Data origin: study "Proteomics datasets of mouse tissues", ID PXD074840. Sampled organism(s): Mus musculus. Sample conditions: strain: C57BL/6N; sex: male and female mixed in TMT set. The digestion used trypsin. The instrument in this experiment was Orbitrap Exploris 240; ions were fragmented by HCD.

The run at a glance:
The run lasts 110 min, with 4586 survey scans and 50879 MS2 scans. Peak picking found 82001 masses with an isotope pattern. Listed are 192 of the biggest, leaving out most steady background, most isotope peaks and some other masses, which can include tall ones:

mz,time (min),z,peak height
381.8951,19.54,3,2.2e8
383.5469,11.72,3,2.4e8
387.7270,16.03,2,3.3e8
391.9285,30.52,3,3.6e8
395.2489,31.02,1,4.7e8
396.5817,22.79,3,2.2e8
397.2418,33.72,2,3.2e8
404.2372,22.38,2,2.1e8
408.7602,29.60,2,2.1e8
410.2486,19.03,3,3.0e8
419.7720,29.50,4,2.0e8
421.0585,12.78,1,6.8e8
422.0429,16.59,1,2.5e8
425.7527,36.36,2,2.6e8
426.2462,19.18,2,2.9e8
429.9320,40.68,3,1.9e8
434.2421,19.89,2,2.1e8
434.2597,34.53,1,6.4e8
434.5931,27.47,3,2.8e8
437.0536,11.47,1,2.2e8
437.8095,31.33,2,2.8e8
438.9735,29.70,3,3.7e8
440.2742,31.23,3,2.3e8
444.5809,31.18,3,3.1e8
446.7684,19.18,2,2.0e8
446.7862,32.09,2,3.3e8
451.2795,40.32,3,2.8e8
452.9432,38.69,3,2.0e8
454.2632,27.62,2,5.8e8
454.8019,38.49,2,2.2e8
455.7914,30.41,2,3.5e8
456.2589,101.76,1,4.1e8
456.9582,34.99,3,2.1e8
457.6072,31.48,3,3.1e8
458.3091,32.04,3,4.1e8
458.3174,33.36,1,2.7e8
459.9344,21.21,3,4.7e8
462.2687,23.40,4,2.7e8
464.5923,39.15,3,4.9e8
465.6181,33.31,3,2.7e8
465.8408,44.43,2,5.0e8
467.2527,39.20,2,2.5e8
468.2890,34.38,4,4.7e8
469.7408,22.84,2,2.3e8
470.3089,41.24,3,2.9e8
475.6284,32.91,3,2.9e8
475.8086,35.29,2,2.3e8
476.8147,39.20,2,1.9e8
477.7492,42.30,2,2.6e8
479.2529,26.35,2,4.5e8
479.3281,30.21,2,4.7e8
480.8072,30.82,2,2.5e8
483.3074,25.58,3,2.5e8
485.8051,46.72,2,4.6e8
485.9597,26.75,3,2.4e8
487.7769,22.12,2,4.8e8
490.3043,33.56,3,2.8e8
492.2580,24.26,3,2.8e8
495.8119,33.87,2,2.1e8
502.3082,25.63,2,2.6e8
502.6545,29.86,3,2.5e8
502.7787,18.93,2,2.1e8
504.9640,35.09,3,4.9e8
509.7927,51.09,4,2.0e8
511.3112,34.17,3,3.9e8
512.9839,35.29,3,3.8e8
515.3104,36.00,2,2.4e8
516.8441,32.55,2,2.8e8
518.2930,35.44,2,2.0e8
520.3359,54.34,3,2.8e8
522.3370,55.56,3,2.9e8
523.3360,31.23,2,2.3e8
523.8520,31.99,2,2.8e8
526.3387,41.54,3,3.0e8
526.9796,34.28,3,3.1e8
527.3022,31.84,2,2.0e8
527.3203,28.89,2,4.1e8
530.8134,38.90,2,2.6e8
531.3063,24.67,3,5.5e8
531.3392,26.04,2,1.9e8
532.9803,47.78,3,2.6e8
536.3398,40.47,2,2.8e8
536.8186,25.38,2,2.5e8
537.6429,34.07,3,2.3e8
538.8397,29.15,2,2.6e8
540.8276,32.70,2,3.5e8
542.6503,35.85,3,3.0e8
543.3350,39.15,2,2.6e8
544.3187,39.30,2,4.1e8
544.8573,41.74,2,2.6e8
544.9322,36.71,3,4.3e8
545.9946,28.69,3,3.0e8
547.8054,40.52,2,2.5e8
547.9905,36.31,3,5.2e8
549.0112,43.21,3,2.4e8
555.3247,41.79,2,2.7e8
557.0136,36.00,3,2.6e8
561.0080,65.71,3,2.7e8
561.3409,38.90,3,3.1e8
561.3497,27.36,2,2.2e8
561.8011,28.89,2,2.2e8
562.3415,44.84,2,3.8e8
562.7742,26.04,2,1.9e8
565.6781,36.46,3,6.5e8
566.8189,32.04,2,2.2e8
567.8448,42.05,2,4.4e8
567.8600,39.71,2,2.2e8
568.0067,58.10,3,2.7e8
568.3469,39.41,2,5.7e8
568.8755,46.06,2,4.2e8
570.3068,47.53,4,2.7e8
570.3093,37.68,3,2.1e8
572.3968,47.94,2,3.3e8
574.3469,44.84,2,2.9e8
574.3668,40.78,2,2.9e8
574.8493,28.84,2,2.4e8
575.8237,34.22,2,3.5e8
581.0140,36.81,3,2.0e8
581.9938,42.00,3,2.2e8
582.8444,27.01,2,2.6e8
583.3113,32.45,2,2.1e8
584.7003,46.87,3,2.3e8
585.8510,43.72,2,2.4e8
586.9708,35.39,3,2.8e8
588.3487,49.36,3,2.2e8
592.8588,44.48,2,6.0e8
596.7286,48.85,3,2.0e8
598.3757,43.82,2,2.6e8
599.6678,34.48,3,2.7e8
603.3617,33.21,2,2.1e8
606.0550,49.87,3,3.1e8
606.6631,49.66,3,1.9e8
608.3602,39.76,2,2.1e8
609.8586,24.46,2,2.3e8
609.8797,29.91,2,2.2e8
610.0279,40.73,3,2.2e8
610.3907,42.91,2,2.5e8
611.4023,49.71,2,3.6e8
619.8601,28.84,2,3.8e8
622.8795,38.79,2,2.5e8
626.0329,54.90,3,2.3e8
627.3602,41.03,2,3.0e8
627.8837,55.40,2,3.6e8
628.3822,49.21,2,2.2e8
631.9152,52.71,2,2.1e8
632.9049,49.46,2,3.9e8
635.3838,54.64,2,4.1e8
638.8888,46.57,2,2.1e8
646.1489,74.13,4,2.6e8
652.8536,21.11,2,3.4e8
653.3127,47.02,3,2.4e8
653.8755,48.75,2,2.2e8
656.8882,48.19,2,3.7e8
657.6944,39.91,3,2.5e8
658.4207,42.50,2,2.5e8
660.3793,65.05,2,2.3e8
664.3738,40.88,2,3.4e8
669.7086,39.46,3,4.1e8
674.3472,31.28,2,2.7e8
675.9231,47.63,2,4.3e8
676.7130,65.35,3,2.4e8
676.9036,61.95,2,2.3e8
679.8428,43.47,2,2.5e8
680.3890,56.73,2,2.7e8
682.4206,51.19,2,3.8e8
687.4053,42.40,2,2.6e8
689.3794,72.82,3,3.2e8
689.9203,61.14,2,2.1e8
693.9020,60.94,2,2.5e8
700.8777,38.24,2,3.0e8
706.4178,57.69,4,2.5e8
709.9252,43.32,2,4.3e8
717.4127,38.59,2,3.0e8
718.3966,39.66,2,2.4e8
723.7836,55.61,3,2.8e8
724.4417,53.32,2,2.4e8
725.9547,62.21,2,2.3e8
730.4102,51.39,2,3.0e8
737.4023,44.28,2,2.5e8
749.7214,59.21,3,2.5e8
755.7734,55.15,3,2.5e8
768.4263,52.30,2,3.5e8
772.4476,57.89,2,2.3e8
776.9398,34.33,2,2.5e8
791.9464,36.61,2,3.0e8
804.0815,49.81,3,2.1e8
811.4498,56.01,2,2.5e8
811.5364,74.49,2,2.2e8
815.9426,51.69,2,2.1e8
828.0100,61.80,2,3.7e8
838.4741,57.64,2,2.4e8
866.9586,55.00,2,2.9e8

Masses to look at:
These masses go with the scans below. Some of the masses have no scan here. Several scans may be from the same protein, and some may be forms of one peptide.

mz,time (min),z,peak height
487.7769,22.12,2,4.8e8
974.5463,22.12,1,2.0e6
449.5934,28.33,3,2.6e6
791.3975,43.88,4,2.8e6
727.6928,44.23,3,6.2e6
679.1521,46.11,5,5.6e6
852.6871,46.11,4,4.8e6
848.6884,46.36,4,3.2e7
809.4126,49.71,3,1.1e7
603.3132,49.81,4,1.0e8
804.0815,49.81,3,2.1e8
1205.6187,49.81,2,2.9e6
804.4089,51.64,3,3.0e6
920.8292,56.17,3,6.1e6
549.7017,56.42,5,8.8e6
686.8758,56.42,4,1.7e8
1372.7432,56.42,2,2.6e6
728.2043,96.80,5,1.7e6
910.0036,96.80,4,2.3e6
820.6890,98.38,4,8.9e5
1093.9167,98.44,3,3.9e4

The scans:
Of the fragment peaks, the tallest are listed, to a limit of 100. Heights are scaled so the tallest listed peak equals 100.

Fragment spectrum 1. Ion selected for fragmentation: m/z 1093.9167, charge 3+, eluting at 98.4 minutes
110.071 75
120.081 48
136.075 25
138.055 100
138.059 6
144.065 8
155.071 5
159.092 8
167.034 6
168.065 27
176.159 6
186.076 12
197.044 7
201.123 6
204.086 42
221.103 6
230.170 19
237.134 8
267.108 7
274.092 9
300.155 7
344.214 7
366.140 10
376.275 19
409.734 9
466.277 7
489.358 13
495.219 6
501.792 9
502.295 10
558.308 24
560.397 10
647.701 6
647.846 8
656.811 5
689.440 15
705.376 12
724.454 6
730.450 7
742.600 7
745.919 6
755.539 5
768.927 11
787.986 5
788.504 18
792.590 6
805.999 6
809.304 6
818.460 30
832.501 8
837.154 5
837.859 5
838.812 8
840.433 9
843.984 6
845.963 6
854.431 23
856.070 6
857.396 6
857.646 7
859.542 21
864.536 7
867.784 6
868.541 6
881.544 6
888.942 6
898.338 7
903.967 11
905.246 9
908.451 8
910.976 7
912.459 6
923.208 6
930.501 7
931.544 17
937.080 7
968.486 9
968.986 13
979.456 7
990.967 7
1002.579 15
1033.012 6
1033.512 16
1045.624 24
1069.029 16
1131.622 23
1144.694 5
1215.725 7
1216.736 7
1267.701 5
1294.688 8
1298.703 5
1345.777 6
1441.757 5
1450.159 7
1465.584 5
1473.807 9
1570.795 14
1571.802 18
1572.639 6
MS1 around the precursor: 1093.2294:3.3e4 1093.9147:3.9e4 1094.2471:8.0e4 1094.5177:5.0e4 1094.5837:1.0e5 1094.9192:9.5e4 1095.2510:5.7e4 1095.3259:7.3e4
First choice: (+229.16)-NVDFLIAEYFEHVEEAVWAVEALK(+229.16)
How sure: 99%
Explained peaks: [(110.07, "H immonium"), (120.08, "F immonium"), (136.08, "Y immonium"), (159.09, "W immonium"), (230.17, "intact tag"), (237.13, "internal-HV"), (267.11, "internal-EH"), (300.16, "internal-EAV"), (344.21, "b1"), (376.28, "y1"), (489.36, "y2"), (495.22, "internal-EHVE"), (558.31, "b3"), (560.40, "y3"), (689.44, "y4"), (705.38, "b4"), (788.50, "y5"), (818.46, "b5"), (854.43, "b12(2+)"), (859.54, "y6"), (903.97, "b13(2+)"), (931.54, "b6"), (968.49, "b14(2+)"), (968.99, "b14(2+)+i"), (1002.58, "b7"), (1033.01, "b15(2+)"), (1045.62, "y7"), (1131.62, "b8"), (1144.69, "y8"), (1215.73, "y9"), (1216.74, "y9+i"), (1294.69, "b9"), (1441.76, "b10"), (1473.81, "y11"), (1570.80, "b11"), (1571.80, "b11+i")]

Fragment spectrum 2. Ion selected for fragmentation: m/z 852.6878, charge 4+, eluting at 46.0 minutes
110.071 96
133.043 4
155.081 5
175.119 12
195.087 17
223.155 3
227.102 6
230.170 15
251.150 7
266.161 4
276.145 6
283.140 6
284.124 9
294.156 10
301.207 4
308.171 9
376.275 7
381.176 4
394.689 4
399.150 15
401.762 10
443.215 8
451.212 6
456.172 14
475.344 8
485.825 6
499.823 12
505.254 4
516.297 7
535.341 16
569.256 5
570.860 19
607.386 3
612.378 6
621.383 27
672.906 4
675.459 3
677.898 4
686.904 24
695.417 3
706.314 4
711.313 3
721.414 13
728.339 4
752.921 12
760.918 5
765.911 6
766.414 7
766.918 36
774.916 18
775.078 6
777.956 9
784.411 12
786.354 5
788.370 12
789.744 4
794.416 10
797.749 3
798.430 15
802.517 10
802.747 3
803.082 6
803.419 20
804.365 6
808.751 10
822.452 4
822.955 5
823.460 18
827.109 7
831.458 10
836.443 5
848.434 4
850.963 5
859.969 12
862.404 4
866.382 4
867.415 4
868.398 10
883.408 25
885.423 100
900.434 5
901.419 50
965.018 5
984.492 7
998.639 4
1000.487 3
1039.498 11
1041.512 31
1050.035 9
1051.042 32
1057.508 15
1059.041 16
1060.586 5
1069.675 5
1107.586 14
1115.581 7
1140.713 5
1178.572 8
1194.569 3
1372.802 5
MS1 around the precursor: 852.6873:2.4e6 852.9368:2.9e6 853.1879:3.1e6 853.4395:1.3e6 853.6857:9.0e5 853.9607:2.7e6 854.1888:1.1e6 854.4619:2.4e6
First choice: (+229.16)-ASGK(+229.16)PVAATM(+15.99)C(+57.02)IGPEGDLHGVPPGEC(+57.02)AVR
How sure: 95%
Explained peaks: [(110.07, "H immonium"), (133.04, "C(cam) immonium"), (155.08, "internal-GP"), (175.12, "y1"), (195.09, "internal-HG"), (223.16, "internal-LH-CO"), (227.10, "internal-PE"), (230.17, "intact tag"), (251.15, "internal-LH"), (284.12, "internal-GPE"), (294.16, "internal-HGV"), (301.21, "b1"), (308.17, "internal-LHG"), (381.18, "internal-PPGE"), (394.69, "y7(2+)"), (399.15, "internal-PEGD"), (401.76, "b4(2+)"), (443.22, "y8(2+)"), (499.82, "b6(2+)"), (505.25, "y4"), (535.34, "b7(2+)"), (570.86, "b8(2+)"), (612.38, "b9-H2O(2+)"), (621.38, "b9(2+)"), (765.91, "b11-H2O(2+)"), (766.41, "b11-H2O(2+)+i"), (774.92, "b11(2+)"), (788.37, "y7"), (789.74, "b19(3+)"), (802.52, "b4"), (808.75, "b20(3+)"), (822.45, "b12-H2O(2+)"), (822.96, "b12-H2O(2+)+i"), (831.46, "b12(2+)"), (848.43, "p-NH3(4+)"), (850.96, "b13-H2O(2+)"), (859.97, "b13(2+)"), (867.42, "y8-H2O"), (868.40, "y8-NH3"), (885.42, "y8"), (984.49, "y9"), (998.64, "b6"), (1041.51, "y10"), (1050.04, "b17-H2O(2+)"), (1059.04, "b17(2+)"), (1069.68, "b7"), (1115.58, "b18(2+)"), (1140.71, "b8"), (1178.57, "y11")]

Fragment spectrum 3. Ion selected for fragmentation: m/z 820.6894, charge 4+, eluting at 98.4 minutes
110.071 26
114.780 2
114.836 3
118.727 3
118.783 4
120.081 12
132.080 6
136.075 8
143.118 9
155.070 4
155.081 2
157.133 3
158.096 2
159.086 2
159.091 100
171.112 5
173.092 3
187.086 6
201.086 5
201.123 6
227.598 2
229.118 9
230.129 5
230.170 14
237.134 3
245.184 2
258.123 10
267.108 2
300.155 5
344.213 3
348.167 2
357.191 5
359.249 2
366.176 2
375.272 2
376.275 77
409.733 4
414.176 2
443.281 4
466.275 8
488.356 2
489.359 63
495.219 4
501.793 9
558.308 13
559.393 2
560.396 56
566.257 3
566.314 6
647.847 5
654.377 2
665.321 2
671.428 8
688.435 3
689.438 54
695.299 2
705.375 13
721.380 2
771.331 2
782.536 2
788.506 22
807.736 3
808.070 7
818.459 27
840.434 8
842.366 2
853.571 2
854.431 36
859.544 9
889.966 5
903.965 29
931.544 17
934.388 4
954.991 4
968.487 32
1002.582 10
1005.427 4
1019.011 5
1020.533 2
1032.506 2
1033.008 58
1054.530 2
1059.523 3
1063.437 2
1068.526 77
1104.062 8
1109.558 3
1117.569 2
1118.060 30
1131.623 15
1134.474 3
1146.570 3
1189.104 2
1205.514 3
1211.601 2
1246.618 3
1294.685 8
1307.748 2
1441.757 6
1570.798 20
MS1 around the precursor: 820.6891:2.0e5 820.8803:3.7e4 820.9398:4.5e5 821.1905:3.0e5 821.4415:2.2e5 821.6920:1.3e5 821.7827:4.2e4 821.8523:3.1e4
The same neutral mass as scan 1, in a different charge state and at about the same time. The peaks in common include that scan's b14(2+), b15(2+), y1, y2, y3, y4, y5 and y6.
First choice: (+229.16)-NVDFLIAEYFEHVEEAVWAVEALK(+229.16)
How sure: 99%
Explained peaks: [(110.07, "H immonium"), (120.08, "F immonium"), (136.08, "Y immonium"), (143.12, "internal-AV-CO"), (159.09, "W immonium"), (171.11, "internal-AV"), (173.09, "internal-AE-CO"), (201.09, "internal-AE"), (201.12, "internal-VE-CO"), (229.12, "internal-VE"), (230.13, "internal-WA-CO"), (230.17, "intact tag"), (237.13, "internal-HV"), (245.18, "y2(2+)"), (258.12, "internal-WA"), (267.11, "internal-EH"), (300.16, "internal-EAV"), (344.21, "b1"), (348.17, "internal-EHV-H2O"), (357.19, "internal-AVW"), (359.25, "y1-NH3"), (366.18, "internal-EHV"), (376.28, "y1"), (414.18, "internal-FEH"), (443.28, "b2"), (489.36, "y2"), (495.22, "internal-EHVE"), (558.31, "b3"), (560.40, "y3"), (671.43, "y4-H2O"), (689.44, "y4"), (705.38, "b4"), (788.51, "y5"), (818.46, "b5"), (854.43, "b12(2+)"), (859.54, "y6"), (903.97, "b13(2+)"), (931.54, "b6"), (968.49, "b14(2+)"), (1002.58, "b7"), (1033.01, "b15(2+)"), (1059.52, "b16-H2O(2+)"), (1068.53, "b16(2+)"), (1118.06, "b17(2+)"), (1131.62, "b8"), (1246.62, "b19(2+)"), (1294.69, "b9"), (1441.76, "b10"), (1570.80, "b11")]

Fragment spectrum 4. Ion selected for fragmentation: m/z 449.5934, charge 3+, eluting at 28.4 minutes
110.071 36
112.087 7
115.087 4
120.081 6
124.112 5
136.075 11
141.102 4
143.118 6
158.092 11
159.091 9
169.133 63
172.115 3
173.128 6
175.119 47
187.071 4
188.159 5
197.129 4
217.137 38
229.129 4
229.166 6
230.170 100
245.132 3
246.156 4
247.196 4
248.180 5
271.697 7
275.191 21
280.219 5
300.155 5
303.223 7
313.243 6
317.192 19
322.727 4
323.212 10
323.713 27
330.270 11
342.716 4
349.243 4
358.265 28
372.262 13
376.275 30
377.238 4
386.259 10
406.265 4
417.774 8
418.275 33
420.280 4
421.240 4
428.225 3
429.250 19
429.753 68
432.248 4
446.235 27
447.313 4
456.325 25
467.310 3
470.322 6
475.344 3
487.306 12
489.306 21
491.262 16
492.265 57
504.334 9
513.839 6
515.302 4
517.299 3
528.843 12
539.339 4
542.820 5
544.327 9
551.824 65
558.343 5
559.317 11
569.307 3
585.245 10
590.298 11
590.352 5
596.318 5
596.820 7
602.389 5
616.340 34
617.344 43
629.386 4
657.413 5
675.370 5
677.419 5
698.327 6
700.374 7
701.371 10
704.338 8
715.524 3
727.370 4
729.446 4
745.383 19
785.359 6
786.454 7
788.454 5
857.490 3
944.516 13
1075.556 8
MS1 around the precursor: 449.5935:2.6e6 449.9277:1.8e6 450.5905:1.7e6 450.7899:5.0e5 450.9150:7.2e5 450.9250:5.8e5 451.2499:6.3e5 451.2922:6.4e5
First choice: LMK(+229.16)EGLEAAR
How sure: 99%
Explained peaks: [(112.09, "R-NH3 immonium"), (158.09, "y1-NH3"), (175.12, "y1"), (217.14, "a2"), (229.13, "y2-NH3"), (230.17, "intact tag"), (245.13, "b2"), (246.16, "y2"), (300.16, "internal-EGL"), (317.19, "y3"), (428.23, "y4-H2O"), (446.24, "y4"), (542.82, "y8-H2O(2+)"), (544.33, "internal-K(+229.16)EG"), (551.82, "y8(2+)"), (559.32, "y5"), (602.39, "b3"), (616.34, "y6"), (617.34, "y9(2+)"), (657.41, "internal-K(+229.16)EGL"), (675.37, "internal-MK(+229.16)EG"), (727.37, "y7-H2O"), (745.38, "y7"), (788.45, "b5")]

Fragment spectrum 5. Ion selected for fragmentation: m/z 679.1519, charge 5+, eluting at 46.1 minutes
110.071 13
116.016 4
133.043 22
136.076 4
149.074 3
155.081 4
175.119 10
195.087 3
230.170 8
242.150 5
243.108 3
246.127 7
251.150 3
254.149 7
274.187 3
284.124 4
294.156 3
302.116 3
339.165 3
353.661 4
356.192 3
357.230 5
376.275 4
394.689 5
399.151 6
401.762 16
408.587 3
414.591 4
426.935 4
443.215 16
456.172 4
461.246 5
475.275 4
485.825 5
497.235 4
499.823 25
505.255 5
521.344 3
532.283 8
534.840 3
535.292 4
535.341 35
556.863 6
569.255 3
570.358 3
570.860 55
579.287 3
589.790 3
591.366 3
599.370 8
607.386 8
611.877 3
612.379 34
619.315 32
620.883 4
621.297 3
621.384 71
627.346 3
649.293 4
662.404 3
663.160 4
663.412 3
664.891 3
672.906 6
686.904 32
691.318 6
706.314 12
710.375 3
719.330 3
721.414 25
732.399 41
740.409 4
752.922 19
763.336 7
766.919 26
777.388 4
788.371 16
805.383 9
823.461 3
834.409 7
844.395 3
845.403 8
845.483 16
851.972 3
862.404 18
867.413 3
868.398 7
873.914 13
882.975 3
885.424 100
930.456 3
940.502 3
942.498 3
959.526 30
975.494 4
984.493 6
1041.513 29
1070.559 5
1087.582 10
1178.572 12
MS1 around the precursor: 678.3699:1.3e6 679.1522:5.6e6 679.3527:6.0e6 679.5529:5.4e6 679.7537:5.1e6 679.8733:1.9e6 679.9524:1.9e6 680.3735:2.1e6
Against scan 2, the neutral mass is about 16.00 Da lighter. Recurring here: that scan's y4, y7, y7(2+), y8, y8(2+), y9, y10 and y11. Moved by the same mass, divided by the ion's charge: that scan's b11(2+) to 766.92, b12(2+) to 823.46, b13(2+) to 851.97.
First choice: (+229.16)-ASGK(+229.16)PVAATMC(+57.02)IGPEGDLHGVPPGEC(+57.02)AVR
How sure: 99%
Explained peaks: [(110.07, "H immonium"), (133.04, "C(cam) immonium"), (155.08, "internal-GP"), (175.12, "y1"), (195.09, "internal-HG"), (230.17, "intact tag"), (242.15, "internal-VAA"), (251.15, "internal-LH"), (254.15, "internal-GVP"), (274.19, "y2"), (284.12, "internal-GPE"), (294.16, "internal-HGV"), (394.69, "y7(2+)"), (399.15, "internal-PEGD"), (401.76, "b4(2+)"), (443.22, "y8(2+)"), (499.82, "b6(2+)"), (505.26, "y4"), (535.34, "b7(2+)"), (570.86, "b8(2+)"), (589.79, "y11(2+)"), (599.37, "internal-SGK(+229.16)P"), (612.38, "b9-H2O(2+)"), (621.38, "b9(2+)"), (649.29, "internal-PEGDLH"), (686.90, "b10(2+)"), (691.32, "y6"), (766.92, "b11(2+)"), (788.37, "y7"), (823.46, "b12(2+)"), (845.40, "y16(2+)"), (851.97, "b13(2+)"), (867.41, "y8-H2O"), (868.40, "y8-NH3"), (873.91, "y17(2+)"), (885.42, "y8"), (930.46, "y18(2+)"), (984.49, "y9"), (1041.51, "y10"), (1178.57, "y11")]

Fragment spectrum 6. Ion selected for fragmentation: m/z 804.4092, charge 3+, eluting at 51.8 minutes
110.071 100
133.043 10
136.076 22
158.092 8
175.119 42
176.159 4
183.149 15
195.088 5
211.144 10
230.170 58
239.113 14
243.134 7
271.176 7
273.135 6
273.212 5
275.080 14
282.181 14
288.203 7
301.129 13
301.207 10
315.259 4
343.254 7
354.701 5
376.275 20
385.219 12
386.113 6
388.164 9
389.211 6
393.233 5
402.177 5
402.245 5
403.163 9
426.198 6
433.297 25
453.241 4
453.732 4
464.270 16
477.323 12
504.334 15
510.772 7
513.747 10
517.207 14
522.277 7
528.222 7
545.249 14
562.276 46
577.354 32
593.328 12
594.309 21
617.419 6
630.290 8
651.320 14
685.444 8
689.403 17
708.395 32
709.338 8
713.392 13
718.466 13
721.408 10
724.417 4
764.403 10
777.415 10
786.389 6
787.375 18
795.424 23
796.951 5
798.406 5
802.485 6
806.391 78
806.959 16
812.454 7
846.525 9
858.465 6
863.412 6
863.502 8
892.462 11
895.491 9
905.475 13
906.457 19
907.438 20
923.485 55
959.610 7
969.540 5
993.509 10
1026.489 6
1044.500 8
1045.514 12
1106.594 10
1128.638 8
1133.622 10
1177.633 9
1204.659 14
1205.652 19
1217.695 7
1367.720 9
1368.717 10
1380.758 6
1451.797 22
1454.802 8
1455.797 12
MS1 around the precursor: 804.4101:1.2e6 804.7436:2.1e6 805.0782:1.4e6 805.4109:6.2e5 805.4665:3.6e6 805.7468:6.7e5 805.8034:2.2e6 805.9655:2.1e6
First choice: none found

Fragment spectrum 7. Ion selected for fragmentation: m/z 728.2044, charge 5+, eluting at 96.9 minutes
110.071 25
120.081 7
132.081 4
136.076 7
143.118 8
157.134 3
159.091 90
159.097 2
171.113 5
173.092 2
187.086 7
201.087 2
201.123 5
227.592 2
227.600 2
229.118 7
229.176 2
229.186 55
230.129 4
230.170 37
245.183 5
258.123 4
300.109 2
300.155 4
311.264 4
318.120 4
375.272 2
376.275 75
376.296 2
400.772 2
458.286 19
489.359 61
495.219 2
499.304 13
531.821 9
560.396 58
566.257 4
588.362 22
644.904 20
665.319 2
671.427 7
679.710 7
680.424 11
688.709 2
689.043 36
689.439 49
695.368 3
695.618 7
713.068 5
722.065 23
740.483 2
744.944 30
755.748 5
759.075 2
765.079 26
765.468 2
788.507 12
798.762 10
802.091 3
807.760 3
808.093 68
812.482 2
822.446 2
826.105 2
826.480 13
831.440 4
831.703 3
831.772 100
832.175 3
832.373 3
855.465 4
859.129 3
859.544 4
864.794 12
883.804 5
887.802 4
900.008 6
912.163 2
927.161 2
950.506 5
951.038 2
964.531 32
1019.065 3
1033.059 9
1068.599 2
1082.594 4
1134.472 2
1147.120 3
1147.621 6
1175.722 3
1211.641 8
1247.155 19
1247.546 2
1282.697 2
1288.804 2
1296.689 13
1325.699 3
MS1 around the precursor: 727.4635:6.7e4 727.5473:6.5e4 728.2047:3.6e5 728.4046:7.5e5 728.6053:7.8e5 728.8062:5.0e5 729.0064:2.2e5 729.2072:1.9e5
Against scan 3, this peptide measures about 357.26 Da heavier. The peaks in common include that scan's y1, y2, y2(2+), y3, y4, y5 and y6. Shifted by that mass, divided by the ion's charge: that scan's b5 to 1175.72 (b6 here), b6 to 1288.80 (b7 here), b12(2+) to 1033.06 (b13(2+) here), b13(2+) to 1082.59 (b14(2+) here), b14(2+) to 1147.12 (b15(2+) here).
First choice: (+229.16)-K(+229.16)NVDFLIAEYFEHVEEAVWAVEALK(+229.16)
How sure: 99%
Explained peaks: [(110.07, "H immonium"), (120.08, "F immonium"), (136.08, "Y immonium"), (143.12, "internal-AV-CO"), (159.09, "W immonium"), (171.11, "internal-AV"), (173.09, "internal-AE-CO"), (201.09, "internal-AE"), (201.12, "internal-VE-CO"), (229.12, "internal-VE"), (230.13, "internal-WA-CO"), (230.17, "intact tag"), (245.18, "y2(2+)"), (258.12, "internal-WA"), (300.16, "internal-EAV"), (376.28, "y1"), (400.77, "b3(2+)"), (458.29, "b4(2+)"), (489.36, "y2"), (495.22, "internal-EHVE"), (531.82, "b5(2+)"), (560.40, "y3"), (588.36, "b6(2+)"), (644.90, "b7(2+)"), (671.43, "y4-H2O"), (680.42, "b8(2+)"), (689.04, "b13(3+)"), (689.44, "y4"), (722.07, "b14(3+)"), (744.94, "b9(2+)"), (765.08, "b15(3+)"), (788.51, "y5"), (808.09, "b16(3+)"), (826.48, "b10(2+)"), (831.77, "b17(3+)"), (859.13, "y20(3+)"), (859.54, "y6"), (864.79, "b18(3+)"), (900.01, "b11(2+)"), (950.51, "b20(3+)"), (964.53, "b12(2+)"), (1033.06, "b13(2+)"), (1082.59, "b14(2+)"), (1147.12, "b15(2+)"), (1147.62, "b15(2+)+i"), (1175.72, "b6"), (1211.64, "b16(2+)"), (1247.16, "b17(2+)"), (1288.80, "b7"), (1296.69, "b18(2+)")]

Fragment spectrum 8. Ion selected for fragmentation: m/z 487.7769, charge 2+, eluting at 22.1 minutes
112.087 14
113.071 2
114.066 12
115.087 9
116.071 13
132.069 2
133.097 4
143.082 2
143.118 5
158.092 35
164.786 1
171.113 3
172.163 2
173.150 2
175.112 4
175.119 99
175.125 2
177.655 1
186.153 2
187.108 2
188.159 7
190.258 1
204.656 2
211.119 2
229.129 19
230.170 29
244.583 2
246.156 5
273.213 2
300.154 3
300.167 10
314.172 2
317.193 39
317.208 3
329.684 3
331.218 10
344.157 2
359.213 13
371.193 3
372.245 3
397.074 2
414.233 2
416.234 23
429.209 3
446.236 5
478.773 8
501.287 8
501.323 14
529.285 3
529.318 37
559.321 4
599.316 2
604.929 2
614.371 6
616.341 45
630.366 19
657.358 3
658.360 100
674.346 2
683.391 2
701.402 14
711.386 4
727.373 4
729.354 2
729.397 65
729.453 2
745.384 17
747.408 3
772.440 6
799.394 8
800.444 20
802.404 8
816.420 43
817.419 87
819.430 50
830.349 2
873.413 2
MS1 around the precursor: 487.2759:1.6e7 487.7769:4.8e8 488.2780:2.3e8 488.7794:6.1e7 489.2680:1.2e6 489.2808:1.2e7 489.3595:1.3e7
Against scan 4, the neutral mass is about 372.22 Da lighter. Shared peaks include that scan's y1, y2, y3, y4, y5 and y6. Moved by the same mass: that scan's b5 to 416.23 (b2 here).
First choice: (+229.16)-EGLEAAR
How sure: 98%
Explained peaks: [(112.09, "R-NH3 immonium"), (115.09, "internal-AA-CO"), (143.08, "internal-AA"), (143.12, "internal-GL-CO"), (158.09, "y1-NH3"), (171.11, "internal-GL"), (175.12, "y1"), (229.13, "y2-NH3"), (230.17, "intact tag"), (246.16, "y2"), (300.15, "internal-GLE"), (300.17, "y3-NH3"), (314.17, "internal-LEA"), (317.19, "y3"), (331.22, "a1"), (359.21, "b1"), (371.19, "internal-GLEA"), (416.23, "b2"), (429.21, "y4-NH3"), (446.24, "y4"), (478.77, "p-H2O(2+)"), (501.32, "a3"), (529.32, "b3"), (559.32, "y5"), (599.32, "y6-NH3"), (616.34, "y6"), (630.37, "a4"), (658.36, "b4"), (701.40, "a5"), (711.39, "b5-H2O"), (729.40, "b5")]

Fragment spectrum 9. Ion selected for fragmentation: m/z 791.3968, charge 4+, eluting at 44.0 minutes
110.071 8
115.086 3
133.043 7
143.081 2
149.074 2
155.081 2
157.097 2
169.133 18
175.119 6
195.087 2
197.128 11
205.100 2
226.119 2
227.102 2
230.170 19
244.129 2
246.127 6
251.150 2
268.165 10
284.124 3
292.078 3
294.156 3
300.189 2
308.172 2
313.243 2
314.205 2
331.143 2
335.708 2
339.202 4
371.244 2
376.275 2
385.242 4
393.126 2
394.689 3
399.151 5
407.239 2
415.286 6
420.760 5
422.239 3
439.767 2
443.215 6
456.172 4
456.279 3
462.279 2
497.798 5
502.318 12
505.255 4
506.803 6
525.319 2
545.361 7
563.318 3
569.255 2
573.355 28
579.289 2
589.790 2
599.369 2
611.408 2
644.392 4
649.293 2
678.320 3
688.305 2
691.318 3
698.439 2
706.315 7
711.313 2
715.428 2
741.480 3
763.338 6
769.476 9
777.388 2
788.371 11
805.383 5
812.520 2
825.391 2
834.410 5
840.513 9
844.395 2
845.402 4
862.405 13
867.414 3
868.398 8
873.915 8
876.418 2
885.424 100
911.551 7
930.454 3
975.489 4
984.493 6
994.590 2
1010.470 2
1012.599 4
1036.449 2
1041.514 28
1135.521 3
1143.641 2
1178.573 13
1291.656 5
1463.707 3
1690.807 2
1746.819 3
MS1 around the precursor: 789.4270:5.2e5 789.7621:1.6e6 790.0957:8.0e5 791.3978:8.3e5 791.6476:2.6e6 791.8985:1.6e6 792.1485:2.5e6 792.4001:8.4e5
Compared with scan 5, this peptide measures about 229.17 Da lighter. Shared peaks include that scan's y8(2+), y9, y10, y11, y11(2+), y16(2+), y17(2+) and y18(2+). Shifted by that mass, divided by the ion's charge: scan 5's b6(2+) to 385.24, b7(2+) to 420.76, b8(2+) to 456.28, b9(2+) to 506.80.
First choice: ASGK(+229.16)PVAATMC(+57.02)IGPEGDLHGVPPGEC(+57.02)AVR
How sure: 99%
Explained peaks: [(110.07, "H immonium"), (115.09, "internal-AA-CO"), (133.04, "C(cam) immonium"), (143.08, "internal-AA"), (155.08, "internal-GP"), (157.10, "internal-GV"), (169.13, "internal-PV-CO"), (175.12, "y1"), (195.09, "internal-HG"), (197.13, "internal-PV"), (226.12, "internal-AAT-H2O"), (227.10, "internal-PE"), (230.17, "intact tag"), (244.13, "internal-AAT"), (251.15, "internal-LH"), (268.17, "internal-PVA"), (284.12, "internal-GPE"), (292.08, "internal-MC(+57.02)"), (294.16, "internal-HGV"), (308.17, "internal-LHG"), (331.14, "internal-C(+57.02)IG"), (335.71, "b5(2+)"), (339.20, "internal-PVAA"), (385.24, "b6(2+)"), (393.13, "internal-TMC(+57.02)"), (394.69, "y7(2+)"), (399.15, "internal-PEGD"), (407.24, "internal-LHGV"), (415.29, "internal-GK(+229.16)"), (420.76, "b7(2+)"), (443.22, "y8(2+)"), (456.28, "b8(2+)"), (497.80, "b9-H2O(2+)"), (502.32, "internal-SGK(+229.16)"), (505.26, "y4"), (506.80, "b9(2+)"), (545.36, "a4"), (563.32, "b10-H2O(2+)"), (573.36, "b4"), (589.79, "y11(2+)"), (599.37, "internal-SGK(+229.16)P"), (611.41, "internal-GK(+229.16)PV"), (649.29, "internal-PEGDLH"), (691.32, "y6"), (741.48, "a6"), (769.48, "b6"), (788.37, "y7"), (812.52, "a7"), (840.51, "b7"), (845.40, "y16(2+)"), (867.41, "y8-H2O"), (868.40, "y8-NH3"), (873.92, "y17(2+)"), (885.42, "y8"), (911.55, "b8"), (930.45, "y18(2+)"), (984.49, "y9"), (994.59, "b9-H2O"), (1010.47, "y19(2+)"), (1012.60, "b9"), (1041.51, "y10"), (1143.64, "b10"), (1178.57, "y11"), (1291.66, "y12"), (1463.71, "y14"), (1746.82, "y17")]

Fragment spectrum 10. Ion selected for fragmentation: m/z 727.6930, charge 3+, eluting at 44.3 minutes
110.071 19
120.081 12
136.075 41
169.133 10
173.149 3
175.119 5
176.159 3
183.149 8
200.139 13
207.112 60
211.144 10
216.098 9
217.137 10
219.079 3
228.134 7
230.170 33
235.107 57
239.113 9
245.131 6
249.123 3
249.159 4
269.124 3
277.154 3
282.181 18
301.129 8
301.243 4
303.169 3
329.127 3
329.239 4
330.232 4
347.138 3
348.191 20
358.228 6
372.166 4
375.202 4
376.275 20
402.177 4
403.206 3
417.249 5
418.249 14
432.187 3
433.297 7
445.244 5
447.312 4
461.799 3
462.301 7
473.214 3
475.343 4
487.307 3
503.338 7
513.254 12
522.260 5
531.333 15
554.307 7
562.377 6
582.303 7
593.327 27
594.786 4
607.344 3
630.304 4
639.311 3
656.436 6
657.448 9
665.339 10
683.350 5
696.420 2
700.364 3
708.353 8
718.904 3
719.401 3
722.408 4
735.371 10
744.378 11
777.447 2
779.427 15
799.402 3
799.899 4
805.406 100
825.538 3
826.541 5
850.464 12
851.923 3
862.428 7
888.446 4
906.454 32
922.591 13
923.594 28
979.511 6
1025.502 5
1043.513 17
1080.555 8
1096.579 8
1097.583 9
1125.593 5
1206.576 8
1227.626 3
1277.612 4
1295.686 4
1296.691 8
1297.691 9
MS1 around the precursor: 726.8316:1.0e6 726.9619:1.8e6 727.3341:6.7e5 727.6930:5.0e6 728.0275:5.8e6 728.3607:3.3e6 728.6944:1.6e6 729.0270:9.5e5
First choice: AYLMSQPLAYHTPDC(+57.02)GK(+229.16)
How sure: 99%
Explained peaks: [(110.07, "H immonium"), (136.08, "Y immonium"), (183.15, "internal-PL-CO"), (207.11, "a2"), (211.14, "internal-PL"), (216.10, "internal-SQ"), (217.14, "internal-LM-CO"), (219.08, "internal-MS"), (230.17, "intact tag"), (235.11, "b2"), (239.11, "internal-HT"), (245.13, "internal-LM"), (249.16, "internal-YL-CO"), (277.15, "internal-YL"), (282.18, "internal-PLA"), (301.13, "internal-YH"), (329.13, "internal-MSQ-H2O"), (347.14, "internal-MSQ"), (348.19, "b3"), (372.17, "internal-AYH"), (376.28, "y1"), (402.18, "internal-YHT"), (403.21, "y5(2+)"), (433.30, "y2"), (445.24, "internal-PLAY"), (473.21, "internal-AYHT"), (513.25, "y7-H2O(2+)"), (522.26, "y7(2+)"), (582.30, "internal-PLAYH"), (593.33, "y3"), (594.79, "y8-H2O(2+)"), (630.30, "y9-H2O(2+)"), (639.31, "y9(2+)"), (683.35, "internal-PLAYHT"), (708.35, "y4"), (735.37, "y11-H2O(2+)"), (744.38, "y11(2+)"), (799.40, "y12-H2O(2+)"), (799.90, "y12-NH3(2+)"), (805.41, "y5"), (851.92, "y13(2+)"), (888.45, "y6-H2O"), (906.45, "y6"), (1025.50, "y7-H2O"), (1043.51, "y7"), (1206.58, "y8"), (1277.61, "y9")]

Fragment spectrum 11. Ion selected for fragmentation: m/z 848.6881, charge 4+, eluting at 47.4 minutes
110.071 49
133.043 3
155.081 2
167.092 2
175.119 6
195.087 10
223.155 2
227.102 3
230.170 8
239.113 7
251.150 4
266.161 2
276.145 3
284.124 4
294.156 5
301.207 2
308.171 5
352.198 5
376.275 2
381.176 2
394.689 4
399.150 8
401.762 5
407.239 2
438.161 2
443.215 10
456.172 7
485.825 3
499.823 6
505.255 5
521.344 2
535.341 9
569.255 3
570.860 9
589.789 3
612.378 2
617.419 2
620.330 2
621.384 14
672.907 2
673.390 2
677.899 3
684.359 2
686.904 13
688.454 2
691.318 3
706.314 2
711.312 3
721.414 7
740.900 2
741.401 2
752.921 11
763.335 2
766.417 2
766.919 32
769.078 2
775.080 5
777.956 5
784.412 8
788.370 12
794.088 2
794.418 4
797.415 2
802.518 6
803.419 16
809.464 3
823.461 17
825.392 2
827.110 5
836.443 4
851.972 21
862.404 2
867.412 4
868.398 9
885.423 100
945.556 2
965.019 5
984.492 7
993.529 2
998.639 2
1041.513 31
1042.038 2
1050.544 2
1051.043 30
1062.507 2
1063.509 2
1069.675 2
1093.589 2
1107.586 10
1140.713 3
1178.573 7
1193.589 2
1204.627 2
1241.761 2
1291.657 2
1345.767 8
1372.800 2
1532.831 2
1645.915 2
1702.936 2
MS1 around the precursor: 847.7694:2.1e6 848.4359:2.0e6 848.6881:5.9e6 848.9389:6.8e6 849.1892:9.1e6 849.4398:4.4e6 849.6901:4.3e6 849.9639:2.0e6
The same neutral mass as scan 5, in a different charge state. Shared peaks include that scan's y7, y7(2+), y8, y8(2+), y9, y10, y11 and y11(2+).
First choice: (+229.16)-ASGK(+229.16)PVAATMC(+57.02)IGPEGDLHGVPPGEC(+57.02)AVR
How sure: 99%
Explained peaks: [(110.07, "H immonium"), (133.04, "C(cam) immonium"), (155.08, "internal-GP"), (167.09, "internal-HG-CO"), (175.12, "y1"), (195.09, "internal-HG"), (223.16, "internal-LH-CO"), (227.10, "internal-PE"), (230.17, "intact tag"), (251.15, "internal-LH"), (284.12, "internal-GPE"), (294.16, "internal-HGV"), (301.21, "b1"), (308.17, "internal-LHG"), (381.18, "internal-PPGE"), (394.69, "y7(2+)"), (399.15, "internal-PEGD"), (401.76, "b4(2+)"), (407.24, "internal-LHGV"), (443.22, "y8(2+)"), (499.82, "b6(2+)"), (505.26, "y4"), (535.34, "b7(2+)"), (570.86, "b8(2+)"), (589.79, "y11(2+)"), (612.38, "b9-H2O(2+)"), (621.38, "b9(2+)"), (677.90, "b10-H2O(2+)"), (686.90, "b10(2+)"), (691.32, "y6"), (766.92, "b11(2+)"), (784.41, "b19(3+)"), (788.37, "y7"), (802.52, "b4"), (803.42, "b20(3+)"), (823.46, "b12(2+)"), (836.44, "b21(3+)"), (851.97, "b13(2+)"), (867.41, "y8-H2O"), (868.40, "y8-NH3"), (885.42, "y8"), (965.02, "b15(2+)"), (984.49, "y9"), (993.53, "b16(2+)"), (998.64, "b6"), (1041.51, "y10"), (1042.04, "b17-H2O(2+)"), (1051.04, "b17(2+)"), (1069.68, "b7"), (1107.59, "b18(2+)"), (1140.71, "b8"), (1178.57, "y11"), (1204.63, "b20(2+)"), (1241.76, "b9"), (1291.66, "y12"), (1372.80, "b10"), (1532.83, "b11"), (1645.92, "b12"), (1702.94, "b13")]

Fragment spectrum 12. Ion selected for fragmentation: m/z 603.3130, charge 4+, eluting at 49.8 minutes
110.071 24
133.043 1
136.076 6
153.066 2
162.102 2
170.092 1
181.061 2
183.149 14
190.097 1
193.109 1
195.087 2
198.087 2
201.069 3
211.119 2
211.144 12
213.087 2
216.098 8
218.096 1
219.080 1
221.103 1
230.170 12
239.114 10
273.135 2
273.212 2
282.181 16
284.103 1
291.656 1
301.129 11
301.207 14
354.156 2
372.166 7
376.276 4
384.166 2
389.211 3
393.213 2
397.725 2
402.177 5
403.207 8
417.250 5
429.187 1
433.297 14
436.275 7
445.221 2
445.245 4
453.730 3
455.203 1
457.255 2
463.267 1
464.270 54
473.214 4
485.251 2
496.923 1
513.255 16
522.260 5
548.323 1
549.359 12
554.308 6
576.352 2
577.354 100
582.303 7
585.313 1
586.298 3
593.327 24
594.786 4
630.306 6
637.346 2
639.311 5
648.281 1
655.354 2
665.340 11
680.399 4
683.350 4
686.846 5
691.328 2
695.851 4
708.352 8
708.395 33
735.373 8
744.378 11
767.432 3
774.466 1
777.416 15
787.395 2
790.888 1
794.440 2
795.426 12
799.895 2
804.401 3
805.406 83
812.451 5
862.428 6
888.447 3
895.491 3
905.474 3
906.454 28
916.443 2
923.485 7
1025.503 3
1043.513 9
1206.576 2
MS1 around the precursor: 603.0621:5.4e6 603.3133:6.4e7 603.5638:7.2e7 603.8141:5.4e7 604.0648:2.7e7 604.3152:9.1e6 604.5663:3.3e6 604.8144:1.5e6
Against scan 10, this peptide measures about 229.17 Da heavier. Shared peaks include scan 10's y5, y5(2+), y6, y7, y7(2+), y8, y9(2+) and y11(2+). Moved by the same mass: scan 10's b2 to 464.27, b3 to 577.35.
First choice: (+229.16)-AYLMSQPLAYHTPDC(+57.02)GK(+229.16)
How sure: 99%
Explained peaks: [(110.07, "H immonium"), (133.04, "C(cam) immonium"), (136.08, "Y immonium"), (183.15, "internal-PL-CO"), (198.09, "internal-SQ-H2O"), (201.07, "internal-MS-H2O"), (211.12, "internal-HT-CO"), (211.14, "internal-PL"), (213.09, "internal-PD"), (216.10, "internal-SQ"), (219.08, "internal-MS"), (221.10, "internal-HT-H2O"), (230.17, "intact tag"), (239.11, "internal-HT"), (273.14, "internal-YH-CO"), (273.21, "a1"), (282.18, "internal-PLA"), (301.13, "internal-YH"), (301.21, "b1"), (372.17, "internal-AYH"), (376.28, "y1"), (384.17, "internal-YHT-H2O"), (402.18, "internal-YHT"), (403.21, "y5(2+)"), (433.30, "y2"), (436.28, "a2"), (445.22, "y6-NH3(2+)"), (445.25, "internal-PLAY"), (453.73, "y6(2+)"), (464.27, "b2"), (473.21, "internal-AYHT"), (485.25, "internal-LAYH"), (513.26, "y7-H2O(2+)"), (522.26, "y7(2+)"), (549.36, "a3"), (577.35, "b3"), (582.30, "internal-PLAYH"), (593.33, "y3"), (594.79, "y8-H2O(2+)"), (630.31, "y9-H2O(2+)"), (639.31, "y9(2+)"), (680.40, "a4"), (683.35, "internal-PLAYHT"), (686.85, "y10-H2O(2+)"), (691.33, "y4-NH3"), (695.85, "y10(2+)"), (708.35, "y4"), (708.40, "b4"), (735.37, "y11-H2O(2+)"), (744.38, "y11(2+)"), (767.43, "a5"), (777.42, "b5-H2O"), (787.40, "y5-H2O"), (795.43, "b5"), (799.90, "y12-NH3(2+)"), (805.41, "y5"), (888.45, "y6-H2O"), (895.49, "a6"), (905.47, "b6-H2O"), (906.45, "y6"), (923.49, "b6"), (1025.50, "y7-H2O"), (1043.51, "y7"), (1206.58, "y8")]

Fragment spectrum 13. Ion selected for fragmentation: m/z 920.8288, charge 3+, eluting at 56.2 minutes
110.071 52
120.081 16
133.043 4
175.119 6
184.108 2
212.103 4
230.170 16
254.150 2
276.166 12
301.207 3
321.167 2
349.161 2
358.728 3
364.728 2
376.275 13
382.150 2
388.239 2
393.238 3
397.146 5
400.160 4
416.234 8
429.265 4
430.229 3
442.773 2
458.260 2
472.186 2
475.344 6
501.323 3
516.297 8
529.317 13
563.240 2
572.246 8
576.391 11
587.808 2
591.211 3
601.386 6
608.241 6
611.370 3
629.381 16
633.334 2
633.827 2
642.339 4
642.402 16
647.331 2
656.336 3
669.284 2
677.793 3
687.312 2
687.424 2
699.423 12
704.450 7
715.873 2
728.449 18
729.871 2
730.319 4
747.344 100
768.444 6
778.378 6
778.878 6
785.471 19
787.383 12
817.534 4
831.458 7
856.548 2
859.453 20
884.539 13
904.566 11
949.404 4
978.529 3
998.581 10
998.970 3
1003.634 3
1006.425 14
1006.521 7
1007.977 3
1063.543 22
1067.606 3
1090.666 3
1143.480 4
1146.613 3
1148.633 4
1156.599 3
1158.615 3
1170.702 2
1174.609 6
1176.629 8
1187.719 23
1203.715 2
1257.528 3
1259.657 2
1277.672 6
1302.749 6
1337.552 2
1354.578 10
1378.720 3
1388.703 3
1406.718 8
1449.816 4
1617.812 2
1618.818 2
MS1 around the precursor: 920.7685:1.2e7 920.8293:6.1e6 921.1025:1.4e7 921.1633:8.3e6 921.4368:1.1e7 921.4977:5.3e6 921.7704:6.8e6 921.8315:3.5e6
First choice: (+229.16)-AGASIVGVNC(+57.02)H(+15.99)FDPSVSLQTVK(+229.16)
How sure: 90%
Explained peaks: [(110.07, "H immonium"), (120.08, "F immonium"), (133.04, "C(cam) immonium"), (230.17, "intact tag"), (301.21, "b1"), (376.28, "y1"), (429.27, "b3"), (430.23, "internal-SLQT"), (475.34, "y2"), (516.30, "b4"), (576.39, "y3"), (601.39, "a5"), (611.37, "b5-H2O"), (629.38, "b5"), (647.33, "b11-H2O(2+)"), (656.34, "b11(2+)"), (687.42, "y4-NH3"), (704.45, "y4"), (728.45, "b6"), (729.87, "b12(2+)"), (778.38, "b13-H2O(2+)"), (778.88, "b13-NH3(2+)"), (785.47, "b7"), (787.38, "b13(2+)"), (817.53, "y5"), (856.55, "a8"), (884.54, "b8"), (904.57, "y6"), (998.58, "b9"), (1003.63, "y7"), (1090.67, "y8"), (1158.62, "b10"), (1170.70, "y9-NH3"), (1187.72, "y9"), (1302.75, "y10"), (1449.82, "y11")]

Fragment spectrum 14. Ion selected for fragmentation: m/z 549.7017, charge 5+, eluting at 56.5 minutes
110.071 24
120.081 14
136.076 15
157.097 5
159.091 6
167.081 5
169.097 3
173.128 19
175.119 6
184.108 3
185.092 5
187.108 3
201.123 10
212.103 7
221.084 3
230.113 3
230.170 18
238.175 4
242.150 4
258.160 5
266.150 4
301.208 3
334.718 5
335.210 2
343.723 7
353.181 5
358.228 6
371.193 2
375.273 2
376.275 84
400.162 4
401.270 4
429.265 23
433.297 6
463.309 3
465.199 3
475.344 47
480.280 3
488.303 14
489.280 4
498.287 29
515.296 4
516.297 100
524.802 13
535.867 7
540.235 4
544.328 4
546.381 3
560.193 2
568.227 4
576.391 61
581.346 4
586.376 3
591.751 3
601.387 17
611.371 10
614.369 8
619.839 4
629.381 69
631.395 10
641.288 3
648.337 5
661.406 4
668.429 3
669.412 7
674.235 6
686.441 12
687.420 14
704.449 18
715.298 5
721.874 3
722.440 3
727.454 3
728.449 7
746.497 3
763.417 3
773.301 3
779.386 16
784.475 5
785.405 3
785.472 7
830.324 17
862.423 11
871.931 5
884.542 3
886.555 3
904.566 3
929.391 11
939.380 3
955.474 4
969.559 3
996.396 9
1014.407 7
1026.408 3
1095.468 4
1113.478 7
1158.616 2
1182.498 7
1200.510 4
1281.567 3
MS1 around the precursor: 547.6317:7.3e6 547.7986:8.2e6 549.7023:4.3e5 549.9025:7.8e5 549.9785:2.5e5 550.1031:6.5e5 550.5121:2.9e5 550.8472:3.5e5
Relative to scan 13, this peptide measures about 15.99 Da lighter. Shared peaks include that scan's b7, b8, b10, y1, y2, y3, y4 and y6. Moved by the same mass, divided by the ion's charge: that scan's b11(2+) to 648.34, b12(2+) to 721.87, b13(2+) to 779.39.
First choice: (+229.16)-AGASIVGVNC(+57.02)HFDPSVSLQTVK(+229.16)
How sure: 99%
Explained peaks: [(110.07, "H immonium"), (120.08, "F immonium"), (157.10, "internal-VG"), (167.08, "internal-PS-H2O"), (169.10, "internal-SV-H2O"), (173.13, "internal-SI-CO"), (185.09, "internal-PS"), (187.11, "internal-SV"), (201.12, "internal-SI"), (212.10, "internal-QT-H2O"), (230.11, "internal-QT"), (230.17, "intact tag"), (238.18, "y2(2+)"), (242.15, "internal-LQ"), (301.21, "b1"), (343.72, "y4-H2O(2+)"), (358.23, "b2"), (371.19, "internal-PSVS"), (376.28, "y1"), (400.16, "internal-HFD"), (401.27, "a3"), (429.27, "b3"), (475.34, "y2"), (488.30, "a4"), (498.29, "b4-H2O"), (516.30, "b4"), (560.19, "internal-C(+57.02)HFD"), (576.39, "y3"), (601.39, "a5"), (611.37, "b5-H2O"), (629.38, "b5"), (648.34, "b11(2+)"), (686.44, "y4-H2O"), (687.42, "y4-NH3"), (704.45, "y4"), (721.87, "b12(2+)"), (728.45, "b6"), (779.39, "b13(2+)"), (785.47, "b7"), (862.42, "b15-H2O(2+)"), (884.54, "b8"), (886.56, "y6-H2O"), (904.57, "y6"), (955.47, "b17-H2O(2+)"), (1158.62, "b10")]

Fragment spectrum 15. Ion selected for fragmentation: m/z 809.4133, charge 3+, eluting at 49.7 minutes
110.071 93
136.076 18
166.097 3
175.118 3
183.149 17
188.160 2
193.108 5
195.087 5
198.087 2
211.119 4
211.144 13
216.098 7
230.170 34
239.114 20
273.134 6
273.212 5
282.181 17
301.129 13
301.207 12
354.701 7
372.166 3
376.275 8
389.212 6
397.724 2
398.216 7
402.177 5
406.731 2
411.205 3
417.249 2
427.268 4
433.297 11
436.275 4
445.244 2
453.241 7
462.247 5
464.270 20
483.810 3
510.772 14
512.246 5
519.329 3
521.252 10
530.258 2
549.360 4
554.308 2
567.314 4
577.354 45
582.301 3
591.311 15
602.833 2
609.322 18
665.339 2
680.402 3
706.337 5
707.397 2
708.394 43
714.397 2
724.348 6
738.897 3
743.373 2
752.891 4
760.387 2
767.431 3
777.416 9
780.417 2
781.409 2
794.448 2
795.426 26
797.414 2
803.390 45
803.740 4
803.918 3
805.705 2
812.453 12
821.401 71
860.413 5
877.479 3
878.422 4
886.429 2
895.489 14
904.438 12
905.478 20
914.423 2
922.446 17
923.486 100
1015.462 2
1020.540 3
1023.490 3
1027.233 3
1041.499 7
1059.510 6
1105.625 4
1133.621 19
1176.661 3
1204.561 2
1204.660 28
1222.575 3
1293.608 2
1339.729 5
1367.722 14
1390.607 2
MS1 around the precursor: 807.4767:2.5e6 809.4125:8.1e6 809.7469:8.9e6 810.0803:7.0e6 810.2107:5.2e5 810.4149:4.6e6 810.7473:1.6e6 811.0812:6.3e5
First choice: no peptide assigned

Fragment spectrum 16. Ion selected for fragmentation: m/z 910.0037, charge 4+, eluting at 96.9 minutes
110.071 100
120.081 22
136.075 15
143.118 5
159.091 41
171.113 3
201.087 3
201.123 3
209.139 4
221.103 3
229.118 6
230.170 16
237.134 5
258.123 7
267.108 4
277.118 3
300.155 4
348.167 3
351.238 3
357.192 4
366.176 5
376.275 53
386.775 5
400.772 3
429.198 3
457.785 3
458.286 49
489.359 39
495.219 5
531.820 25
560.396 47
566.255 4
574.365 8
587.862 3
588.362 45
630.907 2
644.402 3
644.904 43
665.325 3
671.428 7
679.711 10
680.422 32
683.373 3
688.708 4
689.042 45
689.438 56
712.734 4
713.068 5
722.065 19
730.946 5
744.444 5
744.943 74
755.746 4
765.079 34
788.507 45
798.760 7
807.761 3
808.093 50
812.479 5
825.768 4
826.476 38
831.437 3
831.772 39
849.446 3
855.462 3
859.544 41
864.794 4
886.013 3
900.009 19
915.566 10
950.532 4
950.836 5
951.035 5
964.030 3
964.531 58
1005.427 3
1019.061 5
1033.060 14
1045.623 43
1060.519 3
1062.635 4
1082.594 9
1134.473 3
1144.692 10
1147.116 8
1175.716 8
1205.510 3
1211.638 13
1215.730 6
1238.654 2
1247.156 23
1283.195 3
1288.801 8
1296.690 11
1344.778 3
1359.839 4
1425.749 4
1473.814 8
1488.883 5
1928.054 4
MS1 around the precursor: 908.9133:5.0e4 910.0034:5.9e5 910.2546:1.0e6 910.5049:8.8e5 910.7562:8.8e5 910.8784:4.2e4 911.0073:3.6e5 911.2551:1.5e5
The same neutral mass as scan 7, at another charge and at about the same time. Shared peaks include that scan's b18(2+), b18(3+), y1, y2, y3, y4, y5 and y6.
First choice: (+229.16)-K(+229.16)NVDFLIAEYFEHVEEAVWAVEALK(+229.16)
How sure: 99%
Explained peaks: [(110.07, "H immonium"), (120.08, "F immonium"), (136.08, "Y immonium"), (143.12, "internal-AV-CO"), (159.09, "W immonium"), (171.11, "internal-AV"), (201.09, "internal-AE"), (201.12, "internal-VE-CO"), (209.14, "internal-HV-CO"), (229.12, "internal-VE"), (230.17, "intact tag"), (237.13, "internal-HV"), (258.12, "internal-WA"), (267.11, "internal-EH"), (277.12, "internal-FE"), (300.16, "internal-EAV"), (348.17, "internal-EHV-H2O"), (351.24, "b2(2+)"), (357.19, "internal-AVW"), (366.18, "internal-EHV"), (376.28, "y1"), (400.77, "b3(2+)"), (429.20, "internal-VEEA"), (458.29, "b4(2+)"), (489.36, "y2"), (495.22, "internal-EHVE"), (531.82, "b5(2+)"), (560.40, "y3"), (588.36, "b6(2+)"), (644.90, "b7(2+)"), (671.43, "y4-H2O"), (680.42, "b8(2+)"), (689.04, "b13(3+)"), (689.44, "y4"), (722.07, "b14(3+)"), (744.94, "b9(2+)"), (765.08, "b15(3+)"), (788.51, "y5"), (808.09, "b16(3+)"), (826.48, "b10(2+)"), (831.77, "b17(3+)"), (859.54, "y6"), (864.79, "b18(3+)"), (900.01, "b11(2+)"), (915.57, "b4"), (964.53, "b12(2+)"), (1033.06, "b13(2+)"), (1045.62, "y7"), (1062.64, "b5"), (1082.59, "b14(2+)"), (1144.69, "y8"), (1147.12, "b15(2+)"), (1175.72, "b6"), (1211.64, "b16(2+)"), (1215.73, "y9"), (1247.16, "b17(2+)"), (1288.80, "b7"), (1296.69, "b18(2+)"), (1344.78, "y10"), (1359.84, "b8"), (1473.81, "y11"), (1488.88, "b9"), (1928.05, "b12")]

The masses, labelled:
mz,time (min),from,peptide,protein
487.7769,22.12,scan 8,(+229.16)-EGLEAAR,Bhmt (or a close relative)
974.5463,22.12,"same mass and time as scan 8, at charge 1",(+229.16)-EGLEAAR,Bhmt (or a close relative)
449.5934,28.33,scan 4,LMK(+229.16)EGLEAAR,Bhmt
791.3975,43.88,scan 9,ASGK(+229.16)PVAATMC(+57.02)IGPEGDLHGVPPGEC(+57.02)AVR,Bhmt
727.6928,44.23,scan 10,AYLMSQPLAYHTPDC(+57.02)GK(+229.16),Bhmt
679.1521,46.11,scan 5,(+229.16)-ASGK(+229.16)PVAATMC(+57.02)IGPEGDLHGVPPGEC(+57.02)AVR,Bhmt
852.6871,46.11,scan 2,(+229.16)-ASGK(+229.16)PVAATM(+15.99)C(+57.02)IGPEGDLHGVPPGEC(+57.02)AVR,Bhmt
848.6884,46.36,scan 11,(+229.16)-ASGK(+229.16)PVAATMC(+57.02)IGPEGDLHGVPPGEC(+57.02)AVR,Bhmt
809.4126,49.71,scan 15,unknown,-
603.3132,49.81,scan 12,(+229.16)-AYLMSQPLAYHTPDC(+57.02)GK(+229.16),Bhmt
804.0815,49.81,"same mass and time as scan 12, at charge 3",(+229.16)-AYLMSQPLAYHTPDC(+57.02)GK(+229.16),Bhmt
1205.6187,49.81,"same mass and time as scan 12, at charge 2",(+229.16)-AYLMSQPLAYHTPDC(+57.02)GK(+229.16),Bhmt
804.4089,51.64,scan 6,unknown,-
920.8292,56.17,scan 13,(+229.16)-AGASIVGVNC(+57.02)H(+15.99)FDPSVSLQTVK(+229.16),Bhmt
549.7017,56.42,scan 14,(+229.16)-AGASIVGVNC(+57.02)HFDPSVSLQTVK(+229.16),Bhmt
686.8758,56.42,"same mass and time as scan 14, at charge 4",(+229.16)-AGASIVGVNC(+57.02)HFDPSVSLQTVK(+229.16),Bhmt
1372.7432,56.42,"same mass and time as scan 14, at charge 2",(+229.16)-AGASIVGVNC(+57.02)HFDPSVSLQTVK(+229.16),Bhmt
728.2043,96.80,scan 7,(+229.16)-K(+229.16)NVDFLIAEYFEHVEEAVWAVEALK(+229.16),Bhmt
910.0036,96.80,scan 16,(+229.16)-K(+229.16)NVDFLIAEYFEHVEEAVWAVEALK(+229.16),Bhmt
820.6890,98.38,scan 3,(+229.16)-NVDFLIAEYFEHVEEAVWAVEALK(+229.16),Bhmt
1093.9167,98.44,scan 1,(+229.16)-NVDFLIAEYFEHVEEAVWAVEALK(+229.16),Bhmt

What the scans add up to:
- Scans 1, 2, 3, 4, 5, 7, 8, 9, 10, 11, 12, 13, 14 and 16: 7 peptides of Betaine--homocysteine S-methyltransferase 1 (Bhmt, O35490). These scans cover residues 151-204, 208-239 and 242-258 of its 407 residues. 1 of the peptides could also come from a close relative.